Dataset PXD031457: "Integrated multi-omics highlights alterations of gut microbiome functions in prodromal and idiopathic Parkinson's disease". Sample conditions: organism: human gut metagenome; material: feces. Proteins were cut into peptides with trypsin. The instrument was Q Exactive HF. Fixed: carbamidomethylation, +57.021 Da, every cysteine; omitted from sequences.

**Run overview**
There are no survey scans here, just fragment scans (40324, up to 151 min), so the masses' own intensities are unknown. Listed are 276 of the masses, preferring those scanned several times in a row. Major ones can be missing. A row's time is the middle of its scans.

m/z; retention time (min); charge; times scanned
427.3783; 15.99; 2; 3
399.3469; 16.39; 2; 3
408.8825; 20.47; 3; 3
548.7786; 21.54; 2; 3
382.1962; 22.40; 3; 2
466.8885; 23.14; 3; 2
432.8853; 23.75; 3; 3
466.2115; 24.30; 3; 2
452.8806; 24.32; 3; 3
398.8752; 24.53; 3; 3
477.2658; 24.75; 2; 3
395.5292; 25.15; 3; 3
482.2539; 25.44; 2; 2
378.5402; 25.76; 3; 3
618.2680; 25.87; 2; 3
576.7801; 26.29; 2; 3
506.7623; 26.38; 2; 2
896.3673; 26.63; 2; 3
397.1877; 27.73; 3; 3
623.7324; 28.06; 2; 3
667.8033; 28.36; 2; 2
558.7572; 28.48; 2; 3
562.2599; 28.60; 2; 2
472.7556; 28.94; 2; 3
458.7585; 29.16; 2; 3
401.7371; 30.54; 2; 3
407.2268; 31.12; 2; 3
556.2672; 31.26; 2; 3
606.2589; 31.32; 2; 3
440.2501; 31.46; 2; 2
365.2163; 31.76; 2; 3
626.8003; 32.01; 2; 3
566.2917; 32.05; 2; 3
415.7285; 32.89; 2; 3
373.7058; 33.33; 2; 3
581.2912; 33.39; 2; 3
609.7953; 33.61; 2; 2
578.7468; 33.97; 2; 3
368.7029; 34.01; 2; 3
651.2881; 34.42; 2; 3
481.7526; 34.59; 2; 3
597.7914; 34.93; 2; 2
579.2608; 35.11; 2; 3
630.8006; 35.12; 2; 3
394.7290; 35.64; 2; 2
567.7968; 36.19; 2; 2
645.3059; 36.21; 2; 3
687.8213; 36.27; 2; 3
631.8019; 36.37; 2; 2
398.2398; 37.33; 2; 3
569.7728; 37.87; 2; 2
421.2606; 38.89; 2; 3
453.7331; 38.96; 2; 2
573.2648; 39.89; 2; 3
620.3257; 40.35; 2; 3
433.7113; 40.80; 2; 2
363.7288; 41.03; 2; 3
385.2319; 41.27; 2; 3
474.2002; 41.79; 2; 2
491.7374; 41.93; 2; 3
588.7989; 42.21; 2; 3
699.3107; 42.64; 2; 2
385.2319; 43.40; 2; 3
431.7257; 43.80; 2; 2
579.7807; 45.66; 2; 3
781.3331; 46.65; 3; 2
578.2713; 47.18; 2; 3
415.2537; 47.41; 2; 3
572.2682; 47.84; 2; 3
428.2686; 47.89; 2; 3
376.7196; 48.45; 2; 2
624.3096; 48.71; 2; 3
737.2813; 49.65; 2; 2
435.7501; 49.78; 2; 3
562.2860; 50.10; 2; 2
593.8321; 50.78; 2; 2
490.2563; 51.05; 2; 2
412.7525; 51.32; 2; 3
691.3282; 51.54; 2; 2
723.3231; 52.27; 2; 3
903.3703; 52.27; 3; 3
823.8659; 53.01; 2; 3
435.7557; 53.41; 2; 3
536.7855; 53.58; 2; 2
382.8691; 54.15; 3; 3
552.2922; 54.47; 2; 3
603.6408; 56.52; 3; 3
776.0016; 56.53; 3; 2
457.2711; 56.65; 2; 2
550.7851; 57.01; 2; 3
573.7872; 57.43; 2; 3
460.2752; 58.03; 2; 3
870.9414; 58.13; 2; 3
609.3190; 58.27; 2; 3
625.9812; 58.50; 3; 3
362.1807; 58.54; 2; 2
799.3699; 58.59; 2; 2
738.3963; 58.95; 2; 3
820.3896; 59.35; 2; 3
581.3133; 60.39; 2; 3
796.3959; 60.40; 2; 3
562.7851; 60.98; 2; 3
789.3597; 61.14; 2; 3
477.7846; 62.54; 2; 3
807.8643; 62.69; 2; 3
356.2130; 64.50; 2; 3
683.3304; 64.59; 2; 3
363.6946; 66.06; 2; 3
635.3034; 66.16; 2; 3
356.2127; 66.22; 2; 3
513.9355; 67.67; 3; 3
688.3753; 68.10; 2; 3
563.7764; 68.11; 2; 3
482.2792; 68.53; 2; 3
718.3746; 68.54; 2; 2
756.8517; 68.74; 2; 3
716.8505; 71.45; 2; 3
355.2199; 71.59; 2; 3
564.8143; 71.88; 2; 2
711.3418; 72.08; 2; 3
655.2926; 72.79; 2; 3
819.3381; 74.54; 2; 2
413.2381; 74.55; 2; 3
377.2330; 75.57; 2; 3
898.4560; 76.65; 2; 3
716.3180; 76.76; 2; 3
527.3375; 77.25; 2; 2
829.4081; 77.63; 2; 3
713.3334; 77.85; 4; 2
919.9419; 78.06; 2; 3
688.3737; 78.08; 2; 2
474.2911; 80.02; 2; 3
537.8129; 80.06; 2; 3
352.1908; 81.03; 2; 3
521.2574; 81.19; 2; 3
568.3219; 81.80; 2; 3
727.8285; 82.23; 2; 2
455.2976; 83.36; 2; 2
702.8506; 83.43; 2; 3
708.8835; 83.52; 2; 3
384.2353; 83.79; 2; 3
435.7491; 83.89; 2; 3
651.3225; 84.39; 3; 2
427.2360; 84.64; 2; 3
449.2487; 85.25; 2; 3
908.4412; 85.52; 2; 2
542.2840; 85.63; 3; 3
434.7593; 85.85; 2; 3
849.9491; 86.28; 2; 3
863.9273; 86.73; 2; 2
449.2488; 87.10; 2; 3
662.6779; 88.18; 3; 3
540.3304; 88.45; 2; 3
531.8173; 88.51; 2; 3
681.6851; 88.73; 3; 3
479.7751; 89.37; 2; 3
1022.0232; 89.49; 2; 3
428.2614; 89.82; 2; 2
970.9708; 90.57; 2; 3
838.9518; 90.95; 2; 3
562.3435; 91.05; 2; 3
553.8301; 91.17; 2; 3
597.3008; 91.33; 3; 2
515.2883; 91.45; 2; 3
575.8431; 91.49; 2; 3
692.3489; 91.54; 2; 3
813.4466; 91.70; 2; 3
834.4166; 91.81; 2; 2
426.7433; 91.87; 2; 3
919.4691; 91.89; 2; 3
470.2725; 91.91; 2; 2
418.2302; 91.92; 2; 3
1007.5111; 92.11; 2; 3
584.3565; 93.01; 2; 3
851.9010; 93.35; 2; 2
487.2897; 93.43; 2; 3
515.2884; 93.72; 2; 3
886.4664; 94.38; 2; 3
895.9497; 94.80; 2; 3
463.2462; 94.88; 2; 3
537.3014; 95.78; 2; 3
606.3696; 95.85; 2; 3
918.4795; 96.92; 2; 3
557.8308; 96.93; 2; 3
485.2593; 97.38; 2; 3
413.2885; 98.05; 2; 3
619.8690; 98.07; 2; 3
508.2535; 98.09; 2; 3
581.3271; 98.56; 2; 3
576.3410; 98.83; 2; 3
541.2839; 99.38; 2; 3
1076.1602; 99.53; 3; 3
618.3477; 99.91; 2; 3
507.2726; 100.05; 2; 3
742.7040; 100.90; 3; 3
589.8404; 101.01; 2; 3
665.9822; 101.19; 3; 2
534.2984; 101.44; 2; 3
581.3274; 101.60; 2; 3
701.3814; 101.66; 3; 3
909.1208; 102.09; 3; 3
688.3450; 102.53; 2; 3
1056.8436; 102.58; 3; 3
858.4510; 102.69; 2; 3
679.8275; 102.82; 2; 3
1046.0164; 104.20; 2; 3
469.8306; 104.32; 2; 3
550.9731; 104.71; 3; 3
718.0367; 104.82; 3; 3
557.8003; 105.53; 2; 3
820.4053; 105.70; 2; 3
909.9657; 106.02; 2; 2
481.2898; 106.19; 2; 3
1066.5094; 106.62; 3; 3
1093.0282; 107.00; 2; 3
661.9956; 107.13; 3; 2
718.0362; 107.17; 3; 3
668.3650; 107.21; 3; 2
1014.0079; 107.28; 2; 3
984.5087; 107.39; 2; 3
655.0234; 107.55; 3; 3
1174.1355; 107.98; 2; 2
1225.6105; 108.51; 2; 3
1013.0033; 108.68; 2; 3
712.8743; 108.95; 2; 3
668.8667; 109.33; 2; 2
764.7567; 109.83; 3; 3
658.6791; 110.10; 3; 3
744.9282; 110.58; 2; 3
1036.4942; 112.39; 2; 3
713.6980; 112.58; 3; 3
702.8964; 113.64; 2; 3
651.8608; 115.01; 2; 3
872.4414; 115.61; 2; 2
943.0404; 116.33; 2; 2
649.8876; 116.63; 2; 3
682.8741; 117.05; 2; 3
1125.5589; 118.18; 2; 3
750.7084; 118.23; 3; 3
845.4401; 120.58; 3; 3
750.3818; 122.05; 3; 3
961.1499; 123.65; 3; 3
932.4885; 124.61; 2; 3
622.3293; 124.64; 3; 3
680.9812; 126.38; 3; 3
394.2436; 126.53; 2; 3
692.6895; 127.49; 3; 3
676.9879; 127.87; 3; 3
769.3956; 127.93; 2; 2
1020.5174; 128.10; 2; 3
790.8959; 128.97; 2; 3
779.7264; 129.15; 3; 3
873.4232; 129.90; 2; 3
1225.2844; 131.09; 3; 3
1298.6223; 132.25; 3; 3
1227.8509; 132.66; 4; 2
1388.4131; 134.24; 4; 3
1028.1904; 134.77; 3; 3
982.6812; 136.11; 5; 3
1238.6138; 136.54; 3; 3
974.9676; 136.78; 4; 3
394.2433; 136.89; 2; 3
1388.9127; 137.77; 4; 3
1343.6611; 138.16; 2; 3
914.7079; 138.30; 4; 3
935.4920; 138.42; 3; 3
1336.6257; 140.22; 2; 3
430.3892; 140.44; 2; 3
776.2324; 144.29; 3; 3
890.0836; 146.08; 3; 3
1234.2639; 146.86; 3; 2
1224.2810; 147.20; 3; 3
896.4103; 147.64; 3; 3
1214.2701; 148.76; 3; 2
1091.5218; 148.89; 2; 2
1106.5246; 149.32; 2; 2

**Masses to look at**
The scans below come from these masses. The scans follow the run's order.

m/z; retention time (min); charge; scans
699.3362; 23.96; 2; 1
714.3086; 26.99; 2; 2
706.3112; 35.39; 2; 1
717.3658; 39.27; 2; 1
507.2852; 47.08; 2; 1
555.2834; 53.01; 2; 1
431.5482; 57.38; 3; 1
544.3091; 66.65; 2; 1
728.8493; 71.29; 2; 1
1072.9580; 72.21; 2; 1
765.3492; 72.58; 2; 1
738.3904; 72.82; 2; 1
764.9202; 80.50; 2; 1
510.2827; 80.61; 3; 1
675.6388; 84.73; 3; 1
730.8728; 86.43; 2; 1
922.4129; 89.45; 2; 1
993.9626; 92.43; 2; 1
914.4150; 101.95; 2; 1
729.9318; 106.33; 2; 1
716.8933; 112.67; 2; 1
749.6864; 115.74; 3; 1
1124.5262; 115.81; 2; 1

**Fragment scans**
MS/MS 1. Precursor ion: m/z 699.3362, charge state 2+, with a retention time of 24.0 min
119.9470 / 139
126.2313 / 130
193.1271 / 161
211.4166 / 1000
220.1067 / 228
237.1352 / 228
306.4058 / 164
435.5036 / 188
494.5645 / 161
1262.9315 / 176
Leading candidate: VHAGEITNENGEK [low, 60%]
Assignments:
b2 237.1352

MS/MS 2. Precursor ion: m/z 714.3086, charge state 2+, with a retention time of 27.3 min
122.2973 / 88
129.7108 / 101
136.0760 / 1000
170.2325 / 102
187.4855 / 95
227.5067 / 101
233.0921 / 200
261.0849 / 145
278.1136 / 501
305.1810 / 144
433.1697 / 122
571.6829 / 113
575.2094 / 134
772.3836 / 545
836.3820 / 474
Leading candidate: YNEANPTM(ox)ADGTK [high, 90%]
Assignments:
imm Y 136.0760
b2-NH3 261.0849
b2 278.1136
y3 305.1810
b5-NH3 575.2094
y8-CH4SO 772.3836
y8 836.3820

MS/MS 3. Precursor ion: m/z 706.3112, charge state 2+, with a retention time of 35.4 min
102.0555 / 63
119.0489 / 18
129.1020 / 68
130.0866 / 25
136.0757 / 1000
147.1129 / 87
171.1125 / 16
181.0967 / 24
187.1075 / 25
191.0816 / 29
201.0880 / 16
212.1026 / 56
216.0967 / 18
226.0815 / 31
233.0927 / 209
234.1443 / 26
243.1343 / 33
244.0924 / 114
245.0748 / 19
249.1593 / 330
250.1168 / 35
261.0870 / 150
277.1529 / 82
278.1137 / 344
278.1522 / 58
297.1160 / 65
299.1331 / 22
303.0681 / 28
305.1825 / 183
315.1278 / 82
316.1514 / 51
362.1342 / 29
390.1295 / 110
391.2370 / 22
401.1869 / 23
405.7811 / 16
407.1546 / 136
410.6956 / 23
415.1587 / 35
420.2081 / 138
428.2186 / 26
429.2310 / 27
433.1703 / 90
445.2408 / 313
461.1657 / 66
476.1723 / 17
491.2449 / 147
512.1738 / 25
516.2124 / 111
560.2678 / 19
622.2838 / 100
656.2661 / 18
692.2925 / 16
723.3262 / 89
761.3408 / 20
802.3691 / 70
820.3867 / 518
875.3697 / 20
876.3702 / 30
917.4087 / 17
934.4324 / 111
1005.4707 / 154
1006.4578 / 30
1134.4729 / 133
Compared with scan 2, the neutral mass is about 15.99 Da lighter. Recurring here: that scan's b2 and y3. Moved by the same mass: scan 2's y8 to 820.3867.
Leading candidate: YNEANPTMADGTK [very high, 99%]
Assignments:
imm E 102.0555
y1-H2O 129.1020
y1-NH3 130.0866
imm Y 136.0757
y1 147.1129
internal EA 201.0880
internal NP 212.1026
internal NE-CO 216.0967
internal NE-H2O 226.0815
internal TM 233.0927
internal NE 244.0924
a2 250.1168
b2-NH3 261.0870
b2 278.1137
internal NEA-H2O 297.1160
y3 305.1825
internal NEA 315.1278
b3-NH3 390.1295
internal PTMA 401.1869
b3 407.1546
y8++ 410.6956
y4 420.2081
b4-NH3 461.1657
y5 491.2449
internal PTMAD 516.2124
y6 622.2838
y7 723.3262
y8-H2O 802.3691
y8 820.3867
y9-NH3 917.4087
y9 934.4324
y10 1005.4707
y10 isotope 1006.4578

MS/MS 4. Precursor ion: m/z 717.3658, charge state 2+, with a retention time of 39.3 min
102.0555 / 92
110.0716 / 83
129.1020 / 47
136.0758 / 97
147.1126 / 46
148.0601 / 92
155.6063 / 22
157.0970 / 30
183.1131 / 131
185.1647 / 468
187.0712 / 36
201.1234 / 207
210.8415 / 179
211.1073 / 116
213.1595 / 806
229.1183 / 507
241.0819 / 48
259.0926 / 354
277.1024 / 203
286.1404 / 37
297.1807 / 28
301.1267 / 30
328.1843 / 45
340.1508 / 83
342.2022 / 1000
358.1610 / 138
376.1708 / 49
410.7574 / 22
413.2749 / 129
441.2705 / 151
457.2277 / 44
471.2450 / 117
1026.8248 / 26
Leading candidate: none found

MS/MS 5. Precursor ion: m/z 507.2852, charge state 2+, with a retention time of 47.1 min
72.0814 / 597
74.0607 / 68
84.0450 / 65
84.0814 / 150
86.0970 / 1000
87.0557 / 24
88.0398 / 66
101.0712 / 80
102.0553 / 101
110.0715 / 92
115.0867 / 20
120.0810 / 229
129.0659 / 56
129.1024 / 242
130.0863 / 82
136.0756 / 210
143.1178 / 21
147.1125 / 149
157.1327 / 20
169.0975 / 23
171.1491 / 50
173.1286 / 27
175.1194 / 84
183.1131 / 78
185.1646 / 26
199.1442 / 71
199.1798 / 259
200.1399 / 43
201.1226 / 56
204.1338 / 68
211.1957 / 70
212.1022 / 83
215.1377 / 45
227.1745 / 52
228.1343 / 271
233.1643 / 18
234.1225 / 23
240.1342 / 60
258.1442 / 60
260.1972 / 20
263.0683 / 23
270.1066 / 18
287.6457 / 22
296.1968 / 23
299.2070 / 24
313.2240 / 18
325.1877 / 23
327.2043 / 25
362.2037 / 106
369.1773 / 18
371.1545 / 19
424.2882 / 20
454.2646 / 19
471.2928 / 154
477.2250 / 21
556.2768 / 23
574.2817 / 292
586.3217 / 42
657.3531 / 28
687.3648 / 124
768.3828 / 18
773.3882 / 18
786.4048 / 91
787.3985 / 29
Leading candidate: QVVIDPSQK [very high, 98%]
Assignments:
imm V 72.0814
imm Q-NH3 84.0450
imm K-NH3 84.0814
imm L/I 86.0970
imm D 88.0398
a1 101.0712
y1-H2O 129.1024
y1-NH3 130.0863
y1 147.1125
internal VV-CO 171.1491
internal VV 199.1442
a2 200.1399
b2 228.1343
y2-NH3 258.1442
y5++ 287.6457
a3 299.2070
b3 327.2043
y3 362.2037
y5-H2O 556.2768
y5 574.2817
y6 687.3648

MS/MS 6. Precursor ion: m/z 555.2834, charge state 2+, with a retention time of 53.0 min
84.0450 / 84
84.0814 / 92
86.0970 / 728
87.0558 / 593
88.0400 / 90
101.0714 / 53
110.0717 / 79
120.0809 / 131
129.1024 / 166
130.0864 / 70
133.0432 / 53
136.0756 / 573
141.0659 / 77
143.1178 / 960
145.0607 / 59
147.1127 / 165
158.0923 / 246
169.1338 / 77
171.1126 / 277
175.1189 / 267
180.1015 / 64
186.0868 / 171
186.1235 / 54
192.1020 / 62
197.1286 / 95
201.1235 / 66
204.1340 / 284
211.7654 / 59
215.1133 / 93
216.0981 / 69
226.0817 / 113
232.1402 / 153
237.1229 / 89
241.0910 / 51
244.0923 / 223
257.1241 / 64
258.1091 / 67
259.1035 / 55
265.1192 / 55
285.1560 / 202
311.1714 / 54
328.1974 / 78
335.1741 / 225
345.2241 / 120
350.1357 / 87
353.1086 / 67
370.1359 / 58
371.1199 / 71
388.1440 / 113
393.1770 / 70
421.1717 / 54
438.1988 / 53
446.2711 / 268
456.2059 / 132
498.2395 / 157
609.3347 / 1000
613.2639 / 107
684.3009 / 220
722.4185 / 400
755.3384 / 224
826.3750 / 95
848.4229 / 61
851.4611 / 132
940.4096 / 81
Leading candidate: GSNEIYTIGR [very high, 99%]
Assignments:
imm E-H2O 84.0450
imm L/I 86.0970
imm N 87.0558
imm Y 136.0756
internal IG-CO 143.1178
b2 145.0607
y1-NH3 158.0923
internal IG 171.1126
y1 175.1189
y2-NH3 215.1133
internal NE-CO 216.0981
internal NE-H2O 226.0817
y2 232.1402
internal YT-CO 237.1229
b3-H2O 241.0910
internal NE 244.0923
b3 259.1035
internal YT 265.1192
y3-NH3 328.1974
y3 345.2241
b4-H2O 370.1359
b4-NH3 371.1199
b4 388.1440
y4 446.2711
y5 609.3347
y6 722.4185
y7 851.4611

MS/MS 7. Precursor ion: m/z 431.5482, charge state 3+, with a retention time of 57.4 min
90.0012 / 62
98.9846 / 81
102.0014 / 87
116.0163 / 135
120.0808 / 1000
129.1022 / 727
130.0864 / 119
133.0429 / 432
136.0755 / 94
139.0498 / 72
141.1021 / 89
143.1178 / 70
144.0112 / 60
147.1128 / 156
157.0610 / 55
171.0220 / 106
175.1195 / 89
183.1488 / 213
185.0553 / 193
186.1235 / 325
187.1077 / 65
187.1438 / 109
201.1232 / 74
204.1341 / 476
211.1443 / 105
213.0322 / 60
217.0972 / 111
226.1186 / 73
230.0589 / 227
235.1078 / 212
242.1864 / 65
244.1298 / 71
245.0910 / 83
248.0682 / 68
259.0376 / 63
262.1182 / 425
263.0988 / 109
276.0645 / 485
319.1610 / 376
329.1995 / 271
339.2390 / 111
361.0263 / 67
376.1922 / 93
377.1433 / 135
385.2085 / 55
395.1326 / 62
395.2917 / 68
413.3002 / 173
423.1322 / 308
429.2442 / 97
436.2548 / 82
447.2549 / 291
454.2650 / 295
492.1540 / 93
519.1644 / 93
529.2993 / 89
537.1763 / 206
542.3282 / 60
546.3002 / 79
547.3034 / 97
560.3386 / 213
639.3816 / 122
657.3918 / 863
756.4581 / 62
Leading candidate: CDFNVPLKDGK [very high, 99%]
Assignments:
imm F 120.0808
y1-H2O 129.1022
y1-NH3 130.0864
a1 133.0429
y1 147.1128
internal PL-CO 183.1488
y2-H2O 186.1235
y2-NH3 187.1077
y2 204.1341
internal PL 211.1443
internal DF-CO 235.1078
internal LK 242.1864
internal KD 244.1298
a2 248.0682
internal FN 262.1182
internal DF 263.0988
b2 276.0645
y3 319.1610
y6++ 329.1995
internal PLK 339.2390
internal DFN 377.1433
b3 423.1322
y4-H2O 429.2442
y4 447.2549
internal PLKD 454.2650
b4-H2O 519.1644
b4 537.1763
y5-H2O 542.3282
y5 560.3386
y6-H2O 639.3816
y6 657.3918
y7 756.4581

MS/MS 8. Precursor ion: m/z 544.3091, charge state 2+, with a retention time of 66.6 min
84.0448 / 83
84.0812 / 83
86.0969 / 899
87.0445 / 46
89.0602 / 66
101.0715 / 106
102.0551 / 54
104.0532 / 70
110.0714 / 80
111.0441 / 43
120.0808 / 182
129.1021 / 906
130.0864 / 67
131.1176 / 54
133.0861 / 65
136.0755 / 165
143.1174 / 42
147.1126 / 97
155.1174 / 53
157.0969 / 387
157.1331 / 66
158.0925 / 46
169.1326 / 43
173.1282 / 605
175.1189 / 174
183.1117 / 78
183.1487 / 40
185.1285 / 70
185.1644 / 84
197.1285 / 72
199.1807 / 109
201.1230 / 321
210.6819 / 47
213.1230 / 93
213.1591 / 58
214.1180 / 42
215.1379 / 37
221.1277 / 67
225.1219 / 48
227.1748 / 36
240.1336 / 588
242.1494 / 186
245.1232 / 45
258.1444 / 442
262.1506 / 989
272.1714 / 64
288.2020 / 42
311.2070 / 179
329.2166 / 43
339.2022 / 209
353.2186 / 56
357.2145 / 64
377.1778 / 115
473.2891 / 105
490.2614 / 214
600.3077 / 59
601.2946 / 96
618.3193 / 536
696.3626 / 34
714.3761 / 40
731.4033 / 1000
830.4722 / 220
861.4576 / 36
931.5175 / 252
Leading candidate: GVTVLQLDSR [very high, 99%]
Assignments:
imm Q-NH3 84.0448
imm L/I 86.0969
imm Q 101.0715
a2 129.1021
b2 157.0969
y1-NH3 158.0925
internal VT-CO 173.1282
y1 175.1189
internal VT-H2O 183.1117
internal VL-CO 185.1644
internal VT 201.1230
internal VL 213.1591
b3-H2O 240.1336
internal LQ 242.1494
y2-NH3 245.1232
b3 258.1444
y2 262.1506
a4 329.2166
b4-H2O 339.2022
b4 357.2145
y3 377.1778
y4 490.2614
y5-H2O 600.3077
y5-NH3 601.2946
y5 618.3193
y6-NH3 714.3761
y6 731.4033
y7 830.4722
y8 931.5175

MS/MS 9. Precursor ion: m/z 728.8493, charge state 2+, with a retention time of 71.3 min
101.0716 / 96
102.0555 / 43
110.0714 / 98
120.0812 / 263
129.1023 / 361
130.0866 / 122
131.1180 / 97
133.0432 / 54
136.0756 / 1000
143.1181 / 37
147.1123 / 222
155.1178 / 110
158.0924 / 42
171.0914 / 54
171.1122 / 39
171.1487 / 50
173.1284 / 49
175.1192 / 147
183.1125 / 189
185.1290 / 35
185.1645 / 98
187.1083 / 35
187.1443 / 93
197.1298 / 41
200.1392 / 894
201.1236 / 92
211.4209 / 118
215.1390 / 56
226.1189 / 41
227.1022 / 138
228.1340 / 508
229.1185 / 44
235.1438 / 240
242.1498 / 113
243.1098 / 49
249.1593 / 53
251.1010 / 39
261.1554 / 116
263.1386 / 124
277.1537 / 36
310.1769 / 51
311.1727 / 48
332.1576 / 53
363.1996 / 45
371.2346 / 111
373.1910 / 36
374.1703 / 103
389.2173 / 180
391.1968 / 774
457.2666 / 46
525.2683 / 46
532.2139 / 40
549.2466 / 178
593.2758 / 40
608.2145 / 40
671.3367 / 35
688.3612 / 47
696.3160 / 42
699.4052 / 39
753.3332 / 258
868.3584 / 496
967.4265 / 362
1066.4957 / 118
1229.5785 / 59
Leading candidate: NLYVVDGFCGANK [very high, 99%]
Assignments:
imm F 120.0812
y1-H2O 129.1023
y1-NH3 130.0866
imm C(cam) 133.0432
imm Y 136.0756
y1 147.1123
a2 200.1392
b2 228.1340
internal YV-CO 235.1438
internal GAN 243.1098
internal LY-CO 249.1593
y2 261.1554
internal YV 263.1386
internal LY 277.1537
a3 363.1996
b3-H2O 373.1910
b3-NH3 374.1703
y4 389.2173
b3 391.1968
y5-NH3 532.2139
y5 549.2466
y6 696.3160
y7 753.3332
y8 868.3584
y9 967.4265
y10 1066.4957

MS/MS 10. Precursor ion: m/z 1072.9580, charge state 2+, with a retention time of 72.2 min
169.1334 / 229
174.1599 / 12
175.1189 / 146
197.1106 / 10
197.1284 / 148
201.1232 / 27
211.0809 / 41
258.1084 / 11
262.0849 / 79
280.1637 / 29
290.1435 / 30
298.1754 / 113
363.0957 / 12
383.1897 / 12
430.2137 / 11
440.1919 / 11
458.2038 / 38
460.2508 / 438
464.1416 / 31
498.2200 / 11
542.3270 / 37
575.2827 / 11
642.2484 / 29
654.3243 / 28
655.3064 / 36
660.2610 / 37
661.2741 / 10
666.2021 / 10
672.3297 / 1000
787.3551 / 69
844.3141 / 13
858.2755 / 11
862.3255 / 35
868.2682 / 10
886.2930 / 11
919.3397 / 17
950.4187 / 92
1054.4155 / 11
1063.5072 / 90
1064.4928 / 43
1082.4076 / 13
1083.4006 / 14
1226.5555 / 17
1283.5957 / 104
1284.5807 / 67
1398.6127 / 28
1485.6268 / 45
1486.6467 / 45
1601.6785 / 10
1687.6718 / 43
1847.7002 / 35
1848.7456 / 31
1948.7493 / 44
Leading candidate: PVTCSDSDGYIYDPDGIDR [very high, 99%]
Assignments:
a2 169.1334
y1 175.1189
b2 197.1284
internal VT 201.1232
internal TC 262.0849
b3-H2O 280.1637
y2 290.1435
b3 298.1754
internal CSD 363.0957
internal PDGI 383.1897
a4 430.2137
b4-H2O 440.1919
b4 458.2038
y4 460.2508
internal TCSD 464.1416
internal PDGID 498.2200
y5 575.2827
b6-H2O 642.2484
y6-H2O 654.3243
y6-NH3 655.3064
b6 660.2610
b6 isotope 661.2741
y6 672.3297
y7 787.3551
b8-H2O 844.3141
b8 862.3255
b9 919.3397
y8 950.4187
a10 1054.4155
y9 1063.5072
y9 isotope 1064.4928
b10 1082.4076
b10 isotope 1083.4006
y10 1226.5555
y11 1283.5957
y11 isotope 1284.5807
y12 1398.6127
y13 1485.6268
y13 isotope 1486.6467
y15 1687.6718
y16 1847.7002
y17 1948.7493

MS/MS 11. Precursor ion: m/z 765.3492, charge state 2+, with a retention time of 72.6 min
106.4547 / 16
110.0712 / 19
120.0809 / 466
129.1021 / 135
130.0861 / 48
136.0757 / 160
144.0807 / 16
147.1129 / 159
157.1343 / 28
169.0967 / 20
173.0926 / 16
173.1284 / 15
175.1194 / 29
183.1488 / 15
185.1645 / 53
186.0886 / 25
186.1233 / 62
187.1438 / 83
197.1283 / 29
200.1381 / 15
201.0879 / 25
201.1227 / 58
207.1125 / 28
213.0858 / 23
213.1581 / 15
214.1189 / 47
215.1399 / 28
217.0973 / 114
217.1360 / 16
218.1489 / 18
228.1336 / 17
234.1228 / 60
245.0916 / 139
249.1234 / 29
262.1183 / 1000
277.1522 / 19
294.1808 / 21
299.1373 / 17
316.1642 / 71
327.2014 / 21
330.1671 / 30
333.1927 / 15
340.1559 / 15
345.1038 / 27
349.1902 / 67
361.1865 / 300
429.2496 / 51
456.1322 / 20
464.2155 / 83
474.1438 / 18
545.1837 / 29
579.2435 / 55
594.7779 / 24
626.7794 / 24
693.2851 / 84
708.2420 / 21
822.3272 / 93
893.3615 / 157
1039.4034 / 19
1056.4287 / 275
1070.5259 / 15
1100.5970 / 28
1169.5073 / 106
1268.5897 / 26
Leading candidate: FNVIYAENDDMAK [very high, 99%]
Assignments:
imm F 120.0809
y1-H2O 129.1021
y1-NH3 130.0861
imm Y 136.0757
y1 147.1129
internal AE-CO 173.0926
internal VI-CO 185.1645
internal NV-CO 186.1233
y2-H2O 200.1381
internal AE 201.0879
y2-NH3 201.1227
internal VI 213.1581
internal NV 214.1189
y2 218.1489
a2 234.1228
b2-NH3 245.0916
b2 262.1183
internal IY 277.1522
internal NVI 327.2014
a3 333.1927
internal NDD 345.1038
y3 349.1902
b3 361.1865
y4 464.2155
internal ENDD 474.1438
y5 579.2435
y6 693.2851
y7 822.3272
y8 893.3615
y9-NH3 1039.4034
y9 1056.4287
y10 1169.5073
y11 1268.5897

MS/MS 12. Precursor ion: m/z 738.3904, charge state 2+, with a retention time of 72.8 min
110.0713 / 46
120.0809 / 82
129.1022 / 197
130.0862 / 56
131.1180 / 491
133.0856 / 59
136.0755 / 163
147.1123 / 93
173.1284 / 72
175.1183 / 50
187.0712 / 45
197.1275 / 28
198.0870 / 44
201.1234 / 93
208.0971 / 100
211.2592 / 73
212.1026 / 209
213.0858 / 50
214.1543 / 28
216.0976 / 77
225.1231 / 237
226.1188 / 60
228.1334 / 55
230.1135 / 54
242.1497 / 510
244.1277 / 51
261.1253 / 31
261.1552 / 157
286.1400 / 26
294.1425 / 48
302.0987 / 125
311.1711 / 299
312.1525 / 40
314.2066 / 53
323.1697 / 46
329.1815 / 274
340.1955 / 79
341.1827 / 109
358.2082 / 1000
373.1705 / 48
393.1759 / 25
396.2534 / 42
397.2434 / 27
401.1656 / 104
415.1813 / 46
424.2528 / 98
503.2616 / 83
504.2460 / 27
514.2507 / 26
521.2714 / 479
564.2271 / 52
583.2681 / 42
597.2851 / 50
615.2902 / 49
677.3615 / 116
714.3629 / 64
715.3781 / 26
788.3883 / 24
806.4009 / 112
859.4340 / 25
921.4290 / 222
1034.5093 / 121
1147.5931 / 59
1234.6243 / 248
Leading candidate: IQSLIDEGVYPNK [very high, 99%]
Assignments:
y1-H2O 129.1022
y1-NH3 130.0862
imm Y 136.0755
y1 147.1123
internal SL-CO 173.1284
internal EG 187.0712
internal QS-H2O 198.0870
internal SL 201.1234
internal PN 212.1026
a2 214.1543
internal QS 216.0976
b2-NH3 225.1231
b2 242.1497
y2-NH3 244.1277
internal YP 261.1253
y2 261.1552
internal EGV 286.1400
internal DEG 302.0987
b3-H2O 311.1711
b3-NH3 312.1525
internal SLI 314.2066
b3 329.1815
y3-H2O 340.1955
y3-NH3 341.1827
y3 358.2082
internal DEGV 401.1656
internal IDEG 415.1813
b4-H2O 424.2528
y4-H2O 503.2616
y4-NH3 504.2460
y4 521.2714
y6 677.3615
y7-H2O 788.3883
y7 806.4009
y8 921.4290
y9 1034.5093
y10 1147.5931
y11 1234.6243

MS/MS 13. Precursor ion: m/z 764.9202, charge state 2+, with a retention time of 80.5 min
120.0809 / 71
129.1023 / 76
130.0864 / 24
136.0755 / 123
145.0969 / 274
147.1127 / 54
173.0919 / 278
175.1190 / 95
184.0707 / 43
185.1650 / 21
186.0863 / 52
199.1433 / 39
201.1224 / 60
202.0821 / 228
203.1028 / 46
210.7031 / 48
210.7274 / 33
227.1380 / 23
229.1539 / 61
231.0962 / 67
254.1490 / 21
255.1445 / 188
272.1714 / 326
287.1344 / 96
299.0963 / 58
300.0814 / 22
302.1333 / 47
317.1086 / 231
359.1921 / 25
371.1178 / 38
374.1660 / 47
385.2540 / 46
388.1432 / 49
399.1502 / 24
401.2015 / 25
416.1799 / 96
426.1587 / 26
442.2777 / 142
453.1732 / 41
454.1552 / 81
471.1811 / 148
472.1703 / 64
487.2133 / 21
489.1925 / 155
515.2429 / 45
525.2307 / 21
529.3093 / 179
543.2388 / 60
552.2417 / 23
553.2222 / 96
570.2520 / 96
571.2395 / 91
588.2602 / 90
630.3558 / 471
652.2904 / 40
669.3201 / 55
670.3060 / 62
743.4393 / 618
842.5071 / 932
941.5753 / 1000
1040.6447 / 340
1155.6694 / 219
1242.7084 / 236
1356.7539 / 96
Leading candidate: TANSDVVVITSGIPR [very high, 99%]
Assignments:
a2 145.0969
b2 173.0919
y1 175.1190
internal NS-H2O 184.0707
internal AN 186.0863
internal VV 199.1433
internal NS 202.0821
y2-NH3 255.1445
y2 272.1714
b3 287.1344
internal NSD-H2O 299.0963
internal SDV 302.1333
internal NSD 317.1086
internal ITSG 359.1921
b4 374.1660
y3 385.2540
internal ANSD 388.1432
internal SDVV 401.2015
internal NSDV 416.1799
y4 442.2777
b5-H2O 471.1811
b5-NH3 472.1703
b5 489.1925
y5 529.3093
b6-H2O 570.2520
b6-NH3 571.2395
b6 588.2602
y6 630.3558
b7-H2O 669.3201
b7-NH3 670.3060
y7 743.4393
y8 842.5071
y9 941.5753
y10 1040.6447
y11 1155.6694
y12 1242.7084
y13 1356.7539

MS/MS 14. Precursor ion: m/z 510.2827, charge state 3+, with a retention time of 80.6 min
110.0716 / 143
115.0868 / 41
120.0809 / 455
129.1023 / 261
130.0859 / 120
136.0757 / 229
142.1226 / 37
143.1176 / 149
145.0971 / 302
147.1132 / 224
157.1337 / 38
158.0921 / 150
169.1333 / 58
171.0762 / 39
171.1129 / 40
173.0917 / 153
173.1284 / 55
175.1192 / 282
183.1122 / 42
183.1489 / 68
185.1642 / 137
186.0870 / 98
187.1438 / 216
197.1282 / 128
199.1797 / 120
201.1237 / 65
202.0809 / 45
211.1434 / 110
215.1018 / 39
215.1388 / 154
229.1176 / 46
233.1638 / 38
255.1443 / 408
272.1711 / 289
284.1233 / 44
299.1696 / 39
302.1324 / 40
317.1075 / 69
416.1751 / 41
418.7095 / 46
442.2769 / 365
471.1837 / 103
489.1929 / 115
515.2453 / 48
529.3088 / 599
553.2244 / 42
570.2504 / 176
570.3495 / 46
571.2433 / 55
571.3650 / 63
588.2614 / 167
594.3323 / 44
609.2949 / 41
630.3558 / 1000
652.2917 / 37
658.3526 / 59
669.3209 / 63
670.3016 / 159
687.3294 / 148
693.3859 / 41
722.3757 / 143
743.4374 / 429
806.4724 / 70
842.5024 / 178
The same neutral mass as scan 13, in a different charge state and at about the same time. Recurring here: scan 13's b6, y1, y2, y4, y5, y6, y7 and y8.
Leading candidate: TANSDVVVITSGIPR [very high, 99%]
Assignments:
internal GI-CO 143.1176
a2 145.0971
y1-NH3 158.0921
internal GI 171.1129
b2 173.0917
y1 175.1192
internal IP-CO 183.1489
internal AN 186.0870
internal IT-CO 187.1438
internal IT-H2O 197.1282
internal NS 202.0809
internal IP 211.1434
internal DV 215.1018
internal IT 215.1388
y2-NH3 255.1443
y2 272.1711
internal SDV-H2O 284.1233
internal SDV 302.1324
internal NSD 317.1075
internal NSDV 416.1751
y4 442.2769
b5-H2O 471.1837
b5 489.1929
y5 529.3088
b6-H2O 570.2504
b6 588.2614
y6 630.3558
b7-H2O 669.3209
b7-NH3 670.3016
b7 687.3294
y7 743.4374
y8 842.5024

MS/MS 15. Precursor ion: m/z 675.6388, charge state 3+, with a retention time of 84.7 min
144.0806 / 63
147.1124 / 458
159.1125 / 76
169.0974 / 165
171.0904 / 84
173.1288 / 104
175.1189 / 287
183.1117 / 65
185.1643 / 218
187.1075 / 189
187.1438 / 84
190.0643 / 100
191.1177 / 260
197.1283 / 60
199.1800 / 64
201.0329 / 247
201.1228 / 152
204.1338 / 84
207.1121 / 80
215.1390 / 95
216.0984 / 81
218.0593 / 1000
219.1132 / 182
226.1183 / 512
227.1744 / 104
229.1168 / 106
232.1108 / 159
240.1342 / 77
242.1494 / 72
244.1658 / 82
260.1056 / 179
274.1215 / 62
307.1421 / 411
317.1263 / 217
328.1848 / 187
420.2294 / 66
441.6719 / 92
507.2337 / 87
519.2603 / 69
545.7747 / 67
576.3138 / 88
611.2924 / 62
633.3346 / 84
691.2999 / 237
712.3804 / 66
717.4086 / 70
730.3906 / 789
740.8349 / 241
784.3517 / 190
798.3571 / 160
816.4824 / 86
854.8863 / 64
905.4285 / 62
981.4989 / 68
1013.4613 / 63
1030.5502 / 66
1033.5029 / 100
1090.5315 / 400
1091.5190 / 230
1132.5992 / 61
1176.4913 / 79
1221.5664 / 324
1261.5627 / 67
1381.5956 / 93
Leading candidate: GCVLDVCMGGGDRDILCK [very high, 99%]
Assignments:
y1 147.1124
a2 190.0643
b2 218.0593
y2 307.1421
b3 317.1263
internal VLD 328.1848
y3 420.2294
y10++ 545.7747
y11++ 611.2924
y12++ 691.2999
y13++ 740.8349
y14++ 798.3571
y15++ 854.8863
y9 1033.5029
y10 1090.5315
y10 isotope 1091.5190
y11 1221.5664
y12 1381.5956

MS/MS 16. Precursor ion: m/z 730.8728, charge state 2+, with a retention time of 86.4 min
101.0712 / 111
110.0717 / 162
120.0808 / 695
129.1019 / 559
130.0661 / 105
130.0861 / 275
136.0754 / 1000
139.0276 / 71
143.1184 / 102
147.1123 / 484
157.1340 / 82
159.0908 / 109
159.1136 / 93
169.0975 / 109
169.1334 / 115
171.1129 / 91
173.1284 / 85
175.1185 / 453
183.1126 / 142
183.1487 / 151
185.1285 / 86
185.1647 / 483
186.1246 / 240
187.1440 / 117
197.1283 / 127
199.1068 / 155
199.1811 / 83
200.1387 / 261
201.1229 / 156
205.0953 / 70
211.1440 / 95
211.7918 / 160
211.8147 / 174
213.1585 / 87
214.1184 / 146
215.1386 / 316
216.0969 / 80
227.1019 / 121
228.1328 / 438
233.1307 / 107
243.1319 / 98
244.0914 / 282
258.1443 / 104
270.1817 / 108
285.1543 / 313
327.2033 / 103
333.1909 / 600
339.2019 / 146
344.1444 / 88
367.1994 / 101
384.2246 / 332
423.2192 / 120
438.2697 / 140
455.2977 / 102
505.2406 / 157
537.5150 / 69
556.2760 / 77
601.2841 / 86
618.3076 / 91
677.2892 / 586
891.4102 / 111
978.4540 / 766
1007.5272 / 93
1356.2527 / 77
Leading candidate: VGLNVSTIGDGDWK [very high, 99%]
Assignments:
a2 129.1019
y1-NH3 130.0861
y1 147.1123
imm W 159.0908
b3 270.1817
internal GLN 285.1543
internal LNV 327.2033
y2 333.1909
b4-NH3 367.1994
b4 384.2246
y4 505.2406
y6 677.2892
y9 978.4540

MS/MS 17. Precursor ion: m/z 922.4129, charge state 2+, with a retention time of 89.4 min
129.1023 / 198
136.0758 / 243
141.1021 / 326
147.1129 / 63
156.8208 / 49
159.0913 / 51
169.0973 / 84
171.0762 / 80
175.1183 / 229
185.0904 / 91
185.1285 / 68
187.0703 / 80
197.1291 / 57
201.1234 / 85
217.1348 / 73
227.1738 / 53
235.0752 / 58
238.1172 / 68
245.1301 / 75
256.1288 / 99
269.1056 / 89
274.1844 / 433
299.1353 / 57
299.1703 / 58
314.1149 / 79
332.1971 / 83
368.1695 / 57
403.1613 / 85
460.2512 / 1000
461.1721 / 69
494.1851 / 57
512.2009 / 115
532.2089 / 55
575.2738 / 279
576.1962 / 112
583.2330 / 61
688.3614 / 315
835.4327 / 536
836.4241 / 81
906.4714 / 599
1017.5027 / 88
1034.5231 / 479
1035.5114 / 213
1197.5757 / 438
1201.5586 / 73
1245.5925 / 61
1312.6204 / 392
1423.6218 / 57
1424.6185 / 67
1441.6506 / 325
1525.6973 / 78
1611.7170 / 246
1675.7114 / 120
Leading candidate: APSM(ox)EDYQAFLDGEVR [very high, 99%]
Assignments:
imm Y 136.0758
a2 141.1021
b2 169.0973
y1 175.1183
internal PS 185.0904
internal GE 187.0703
internal SM(ox) 235.0752
b3-H2O 238.1172
b3 256.1288
y2 274.1844
internal AFL 332.1971
b4 403.1613
y4 460.2512
internal PSM(ox)E 461.1721
b5 532.2089
y5 575.2738
internal PSM(ox)ED 576.1962
b6-CH4SO 583.2330
y6 688.3614
y7 835.4327
y7 isotope 836.4241
y8 906.4714
y9-NH3 1017.5027
y9 1034.5231
y9 isotope 1035.5114
y10 1197.5757
y11 1312.6204
y14-CH4SO 1611.7170
y14 1675.7114

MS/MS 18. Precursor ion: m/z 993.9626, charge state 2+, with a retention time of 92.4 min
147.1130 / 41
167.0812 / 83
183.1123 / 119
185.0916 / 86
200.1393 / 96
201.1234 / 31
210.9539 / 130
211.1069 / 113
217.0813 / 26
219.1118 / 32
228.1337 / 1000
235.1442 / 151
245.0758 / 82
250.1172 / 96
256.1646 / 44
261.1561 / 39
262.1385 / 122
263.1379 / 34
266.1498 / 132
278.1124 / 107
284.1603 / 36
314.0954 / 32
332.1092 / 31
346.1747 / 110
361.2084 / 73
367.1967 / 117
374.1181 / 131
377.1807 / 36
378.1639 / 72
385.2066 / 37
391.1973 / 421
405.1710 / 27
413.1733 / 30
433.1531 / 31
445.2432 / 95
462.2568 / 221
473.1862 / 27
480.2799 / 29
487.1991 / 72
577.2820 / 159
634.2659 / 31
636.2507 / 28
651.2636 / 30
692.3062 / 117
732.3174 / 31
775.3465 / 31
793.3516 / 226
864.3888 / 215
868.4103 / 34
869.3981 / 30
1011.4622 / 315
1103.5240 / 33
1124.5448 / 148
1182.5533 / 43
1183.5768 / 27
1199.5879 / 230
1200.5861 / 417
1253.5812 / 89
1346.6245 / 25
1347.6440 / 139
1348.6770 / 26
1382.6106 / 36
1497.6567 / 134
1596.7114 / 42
Leading candidate: LNYVDEEIFATDDTVDK [very high, 99%]
Assignments:
y1 147.1130
internal TV-H2O 183.1123
a2 200.1393
internal TV 201.1234
b2-NH3 211.1069
internal TD 217.0813
internal FA 219.1118
b2 228.1337
internal YV-CO 235.1442
internal DE 245.0758
internal NY-CO 250.1172
internal IF 261.1561
y2 262.1385
internal YV 263.1379
internal NY 278.1124
internal TDD-H2O 314.0954
internal TDD 332.1092
y3 361.2084
internal DEE 374.1181
internal NYV 377.1807
internal YVD 378.1639
b3 391.1973
internal TDDT 433.1531
y4 462.2568
internal VDEE 473.1862
internal DEEI 487.1991
y5 577.2820
y6 692.3062
y7-H2O 775.3465
y7 793.3516
y8 864.3888
y9 1011.4622
y10 1124.5448
y11 1253.5812
y12 1382.6106
y13 1497.6567
y14 1596.7114

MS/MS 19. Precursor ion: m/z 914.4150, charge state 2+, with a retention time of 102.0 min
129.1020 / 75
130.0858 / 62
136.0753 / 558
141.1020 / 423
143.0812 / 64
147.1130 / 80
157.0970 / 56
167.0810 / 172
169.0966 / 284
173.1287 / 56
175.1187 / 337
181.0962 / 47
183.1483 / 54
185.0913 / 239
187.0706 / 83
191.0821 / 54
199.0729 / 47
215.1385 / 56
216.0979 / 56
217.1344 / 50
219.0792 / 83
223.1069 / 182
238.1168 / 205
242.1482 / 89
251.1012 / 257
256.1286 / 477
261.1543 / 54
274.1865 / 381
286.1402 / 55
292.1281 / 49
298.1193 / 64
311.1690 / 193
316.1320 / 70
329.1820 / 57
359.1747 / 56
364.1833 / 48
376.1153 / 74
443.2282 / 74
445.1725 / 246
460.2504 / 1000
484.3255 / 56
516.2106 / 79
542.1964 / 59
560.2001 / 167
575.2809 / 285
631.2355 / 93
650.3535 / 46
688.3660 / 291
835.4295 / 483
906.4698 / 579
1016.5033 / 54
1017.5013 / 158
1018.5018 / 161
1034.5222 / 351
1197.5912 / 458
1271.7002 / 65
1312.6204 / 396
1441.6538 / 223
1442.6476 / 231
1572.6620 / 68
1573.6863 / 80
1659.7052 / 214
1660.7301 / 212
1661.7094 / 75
Compared with scan 17, the neutral mass is about 16.00 Da lighter. Recurring here: that scan's y4, y5, y6, y7, y8, y9, y10 and y11. Moved by the same mass: that scan's b5 to 516.2106.
Leading candidate: APSMEDYQAFLDGEVR [very high, 99%]
Assignments:
imm Y 136.0753
a2 141.1020
internal PS-CO 157.0970
internal PS-H2O 167.0810
b2 169.0966
y1 175.1187
internal PS 185.0913
internal GE 187.0706
internal SM-CO 191.0821
internal SM 219.0792
b3-H2O 238.1168
b3 256.1286
internal FL 261.1543
y2 274.1865
internal LDG 286.1402
internal YQ 292.1281
internal PSM-H2O 298.1193
internal PSM 316.1320
internal MED 376.1153
y4-NH3 443.2282
internal PSME 445.1725
y4 460.2504
b5 516.2106
internal PSMED 560.2001
y5 575.2809
b6 631.2355
y6 688.3660
y7 835.4295
y8 906.4698
y9-H2O 1016.5033
y9-NH3 1017.5013
y9-NH3 isotope 1018.5018
y9 1034.5222
y10 1197.5912
y11 1312.6204
y12 1441.6538
y12 isotope 1442.6476

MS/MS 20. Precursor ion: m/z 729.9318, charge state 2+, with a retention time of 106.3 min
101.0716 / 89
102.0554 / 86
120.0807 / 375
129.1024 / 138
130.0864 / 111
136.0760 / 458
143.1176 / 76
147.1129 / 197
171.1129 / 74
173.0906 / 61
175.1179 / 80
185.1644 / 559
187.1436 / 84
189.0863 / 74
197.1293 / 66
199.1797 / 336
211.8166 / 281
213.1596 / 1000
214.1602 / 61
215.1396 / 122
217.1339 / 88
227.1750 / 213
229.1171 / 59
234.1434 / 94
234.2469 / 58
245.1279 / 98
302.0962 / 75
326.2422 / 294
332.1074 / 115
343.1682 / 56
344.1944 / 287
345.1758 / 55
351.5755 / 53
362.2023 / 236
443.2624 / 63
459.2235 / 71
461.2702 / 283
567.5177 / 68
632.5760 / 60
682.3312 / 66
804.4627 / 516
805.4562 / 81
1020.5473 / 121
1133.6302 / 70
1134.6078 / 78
Leading candidate: VLIITDPFVVQSK [very high, 99%]
Assignments:
imm Q 101.0716
imm F 120.0807
y1-H2O 129.1024
y1-NH3 130.0864
y1 147.1129
a2 185.1644
internal IT-CO 187.1436
internal IT-H2O 197.1293
internal LI-CO 199.1797
b2 213.1596
b2 isotope 214.1602
internal IT 215.1396
internal PF-CO 217.1339
internal LI 227.1750
y2 234.1434
internal PF 245.1279
b3 326.2422
y3-H2O 344.1944
y3-NH3 345.1758
y3 362.2023
y4-H2O 443.2624
internal DPFV 459.2235
y4 461.2702
y7 804.4627
y7 isotope 805.4562
y9 1020.5473
y10 1133.6302

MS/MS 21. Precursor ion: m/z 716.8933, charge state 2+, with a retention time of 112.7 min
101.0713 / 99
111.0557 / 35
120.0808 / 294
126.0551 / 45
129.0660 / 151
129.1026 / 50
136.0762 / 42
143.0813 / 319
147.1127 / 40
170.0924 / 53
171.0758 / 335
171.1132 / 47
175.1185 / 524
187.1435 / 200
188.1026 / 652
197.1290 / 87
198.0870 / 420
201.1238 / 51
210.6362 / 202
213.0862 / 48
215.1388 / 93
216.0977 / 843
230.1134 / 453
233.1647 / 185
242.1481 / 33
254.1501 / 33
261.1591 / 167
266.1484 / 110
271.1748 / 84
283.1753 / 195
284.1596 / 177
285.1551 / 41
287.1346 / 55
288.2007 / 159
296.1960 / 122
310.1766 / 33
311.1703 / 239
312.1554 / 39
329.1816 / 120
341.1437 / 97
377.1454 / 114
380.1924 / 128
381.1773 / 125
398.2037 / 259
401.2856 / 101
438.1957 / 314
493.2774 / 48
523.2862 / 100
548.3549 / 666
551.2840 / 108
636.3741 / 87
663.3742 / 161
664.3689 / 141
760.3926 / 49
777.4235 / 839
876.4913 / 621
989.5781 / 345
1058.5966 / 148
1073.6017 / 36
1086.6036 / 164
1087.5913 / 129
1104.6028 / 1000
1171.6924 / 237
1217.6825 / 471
Leading candidate: NTLS(fo)LVNDFIIR [high, 90%]
Assignments:
imm F 120.0808
y1 175.1185
internal TL-CO 187.1435
a2 188.1026
internal TL-H2O 197.1290
b2-H2O 198.0870
internal TL 215.1388
b2 216.0977
internal FI-CO 233.1647
internal FI 261.1591
y2-NH3 271.1748
y2 288.2007
b3-H2O 311.1703
b3-NH3 312.1554
b3 329.1816
internal NDF 377.1454
y3 401.2856
y4 548.3549
y5 663.3742
y5 isotope 664.3689
y6-NH3 760.3926
y6 777.4235
y7 876.4913
y8 989.5781
y9 1104.6028
y10 1217.6825

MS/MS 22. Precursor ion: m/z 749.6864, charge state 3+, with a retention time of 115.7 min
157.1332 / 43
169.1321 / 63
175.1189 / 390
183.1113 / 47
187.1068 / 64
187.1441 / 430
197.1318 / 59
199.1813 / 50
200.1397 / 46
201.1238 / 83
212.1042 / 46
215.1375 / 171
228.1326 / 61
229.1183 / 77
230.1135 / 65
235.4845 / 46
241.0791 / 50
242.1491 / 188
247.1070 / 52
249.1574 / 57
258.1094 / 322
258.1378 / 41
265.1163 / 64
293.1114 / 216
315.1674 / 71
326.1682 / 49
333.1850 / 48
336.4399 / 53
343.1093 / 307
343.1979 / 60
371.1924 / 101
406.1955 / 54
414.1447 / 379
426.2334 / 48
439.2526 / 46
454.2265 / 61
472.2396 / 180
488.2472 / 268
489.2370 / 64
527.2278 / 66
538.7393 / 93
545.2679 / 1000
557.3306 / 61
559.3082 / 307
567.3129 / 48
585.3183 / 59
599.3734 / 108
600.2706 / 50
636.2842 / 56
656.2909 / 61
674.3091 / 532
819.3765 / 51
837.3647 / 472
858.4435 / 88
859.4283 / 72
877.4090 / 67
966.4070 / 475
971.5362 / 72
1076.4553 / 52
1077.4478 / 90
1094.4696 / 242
Leading candidate: TIQELYEYLQEYEGPTDR [very high, 99%]
Assignments:
y1 175.1189
a2 187.1441
b2-H2O 197.1318
b2 215.1375
internal QE-CO 230.1135
internal IQ 242.1491
internal QE 258.1094
internal YE-CO 265.1163
internal YE 293.1114
b3-NH3 326.1682
b3 343.1979
internal IQE 371.1924
internal ELY 406.1955
b4-H2O 454.2265
b4 472.2396
y4 488.2472
y9-H2O++ 538.7393
y5 545.2679
a5 557.3306
b5-H2O 567.3129
b5 585.3183
y6-H2O 656.2909
y6 674.3091
y7-H2O 819.3765
y7 837.3647
b7-H2O 859.4283
b7 877.4090
y8 966.4070
y9-H2O 1076.4553
y9-NH3 1077.4478
y9 1094.4696

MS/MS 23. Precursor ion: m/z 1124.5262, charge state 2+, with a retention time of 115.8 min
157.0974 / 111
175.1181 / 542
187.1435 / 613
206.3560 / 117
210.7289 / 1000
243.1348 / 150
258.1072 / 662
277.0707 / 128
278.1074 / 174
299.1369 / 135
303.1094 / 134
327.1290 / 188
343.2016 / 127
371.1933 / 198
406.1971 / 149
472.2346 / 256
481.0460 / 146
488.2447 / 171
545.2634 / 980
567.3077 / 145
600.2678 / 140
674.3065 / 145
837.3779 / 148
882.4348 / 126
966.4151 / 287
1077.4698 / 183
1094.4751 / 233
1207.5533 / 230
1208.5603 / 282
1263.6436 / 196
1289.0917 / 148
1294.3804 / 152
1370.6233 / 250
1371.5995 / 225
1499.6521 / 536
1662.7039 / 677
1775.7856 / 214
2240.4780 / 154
Leading candidate: TIQELYEYLQEYEGPTDR selected as M+1 [very high, 99%]
Assignments:
y1 175.1181
a2 187.1435
internal EL 243.1348
internal QE 258.1072
b3 343.2016
internal IQE 371.1933
internal ELY 406.1971
b4 472.2346
y4 488.2447
y5 545.2634
b5-H2O 567.3077
y6 674.3065
y7 837.3779
y8 966.4151
y9-NH3 1077.4698
y9 1094.4751
y10 1207.5533
y10 isotope 1208.5603
b10-H2O 1263.6436
y11 1370.6233
y12 1499.6521
y13 1662.7039
y14 1775.7856

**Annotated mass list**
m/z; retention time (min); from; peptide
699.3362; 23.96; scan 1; VHAGEITNENGEK (uncertain)
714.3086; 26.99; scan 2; YNEANPTM(ox)ADGTK
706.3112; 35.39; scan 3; YNEANPTMADGTK
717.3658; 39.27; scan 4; unknown
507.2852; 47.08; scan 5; QVVIDPSQK
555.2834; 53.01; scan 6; GSNEIYTIGR
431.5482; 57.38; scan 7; CDFNVPLKDGK
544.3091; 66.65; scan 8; GVTVLQLDSR
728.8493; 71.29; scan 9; NLYVVDGFCGANK
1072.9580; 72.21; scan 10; PVTCSDSDGYIYDPDGIDR
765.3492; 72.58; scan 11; FNVIYAENDDMAK
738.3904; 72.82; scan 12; IQSLIDEGVYPNK
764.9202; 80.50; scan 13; TANSDVVVITSGIPR
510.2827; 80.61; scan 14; TANSDVVVITSGIPR
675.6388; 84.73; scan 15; GCVLDVCMGGGDRDILCK
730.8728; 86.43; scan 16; VGLNVSTIGDGDWK
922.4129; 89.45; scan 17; APSM(ox)EDYQAFLDGEVR
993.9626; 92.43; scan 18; LNYVDEEIFATDDTVDK
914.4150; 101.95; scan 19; APSMEDYQAFLDGEVR
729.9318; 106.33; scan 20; VLIITDPFVVQSK
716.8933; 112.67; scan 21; NTLS(fo)LVNDFIIR
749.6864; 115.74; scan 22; TIQELYEYLQEYEGPTDR
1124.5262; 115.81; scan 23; TIQELYEYLQEYEGPTDR selected as M+1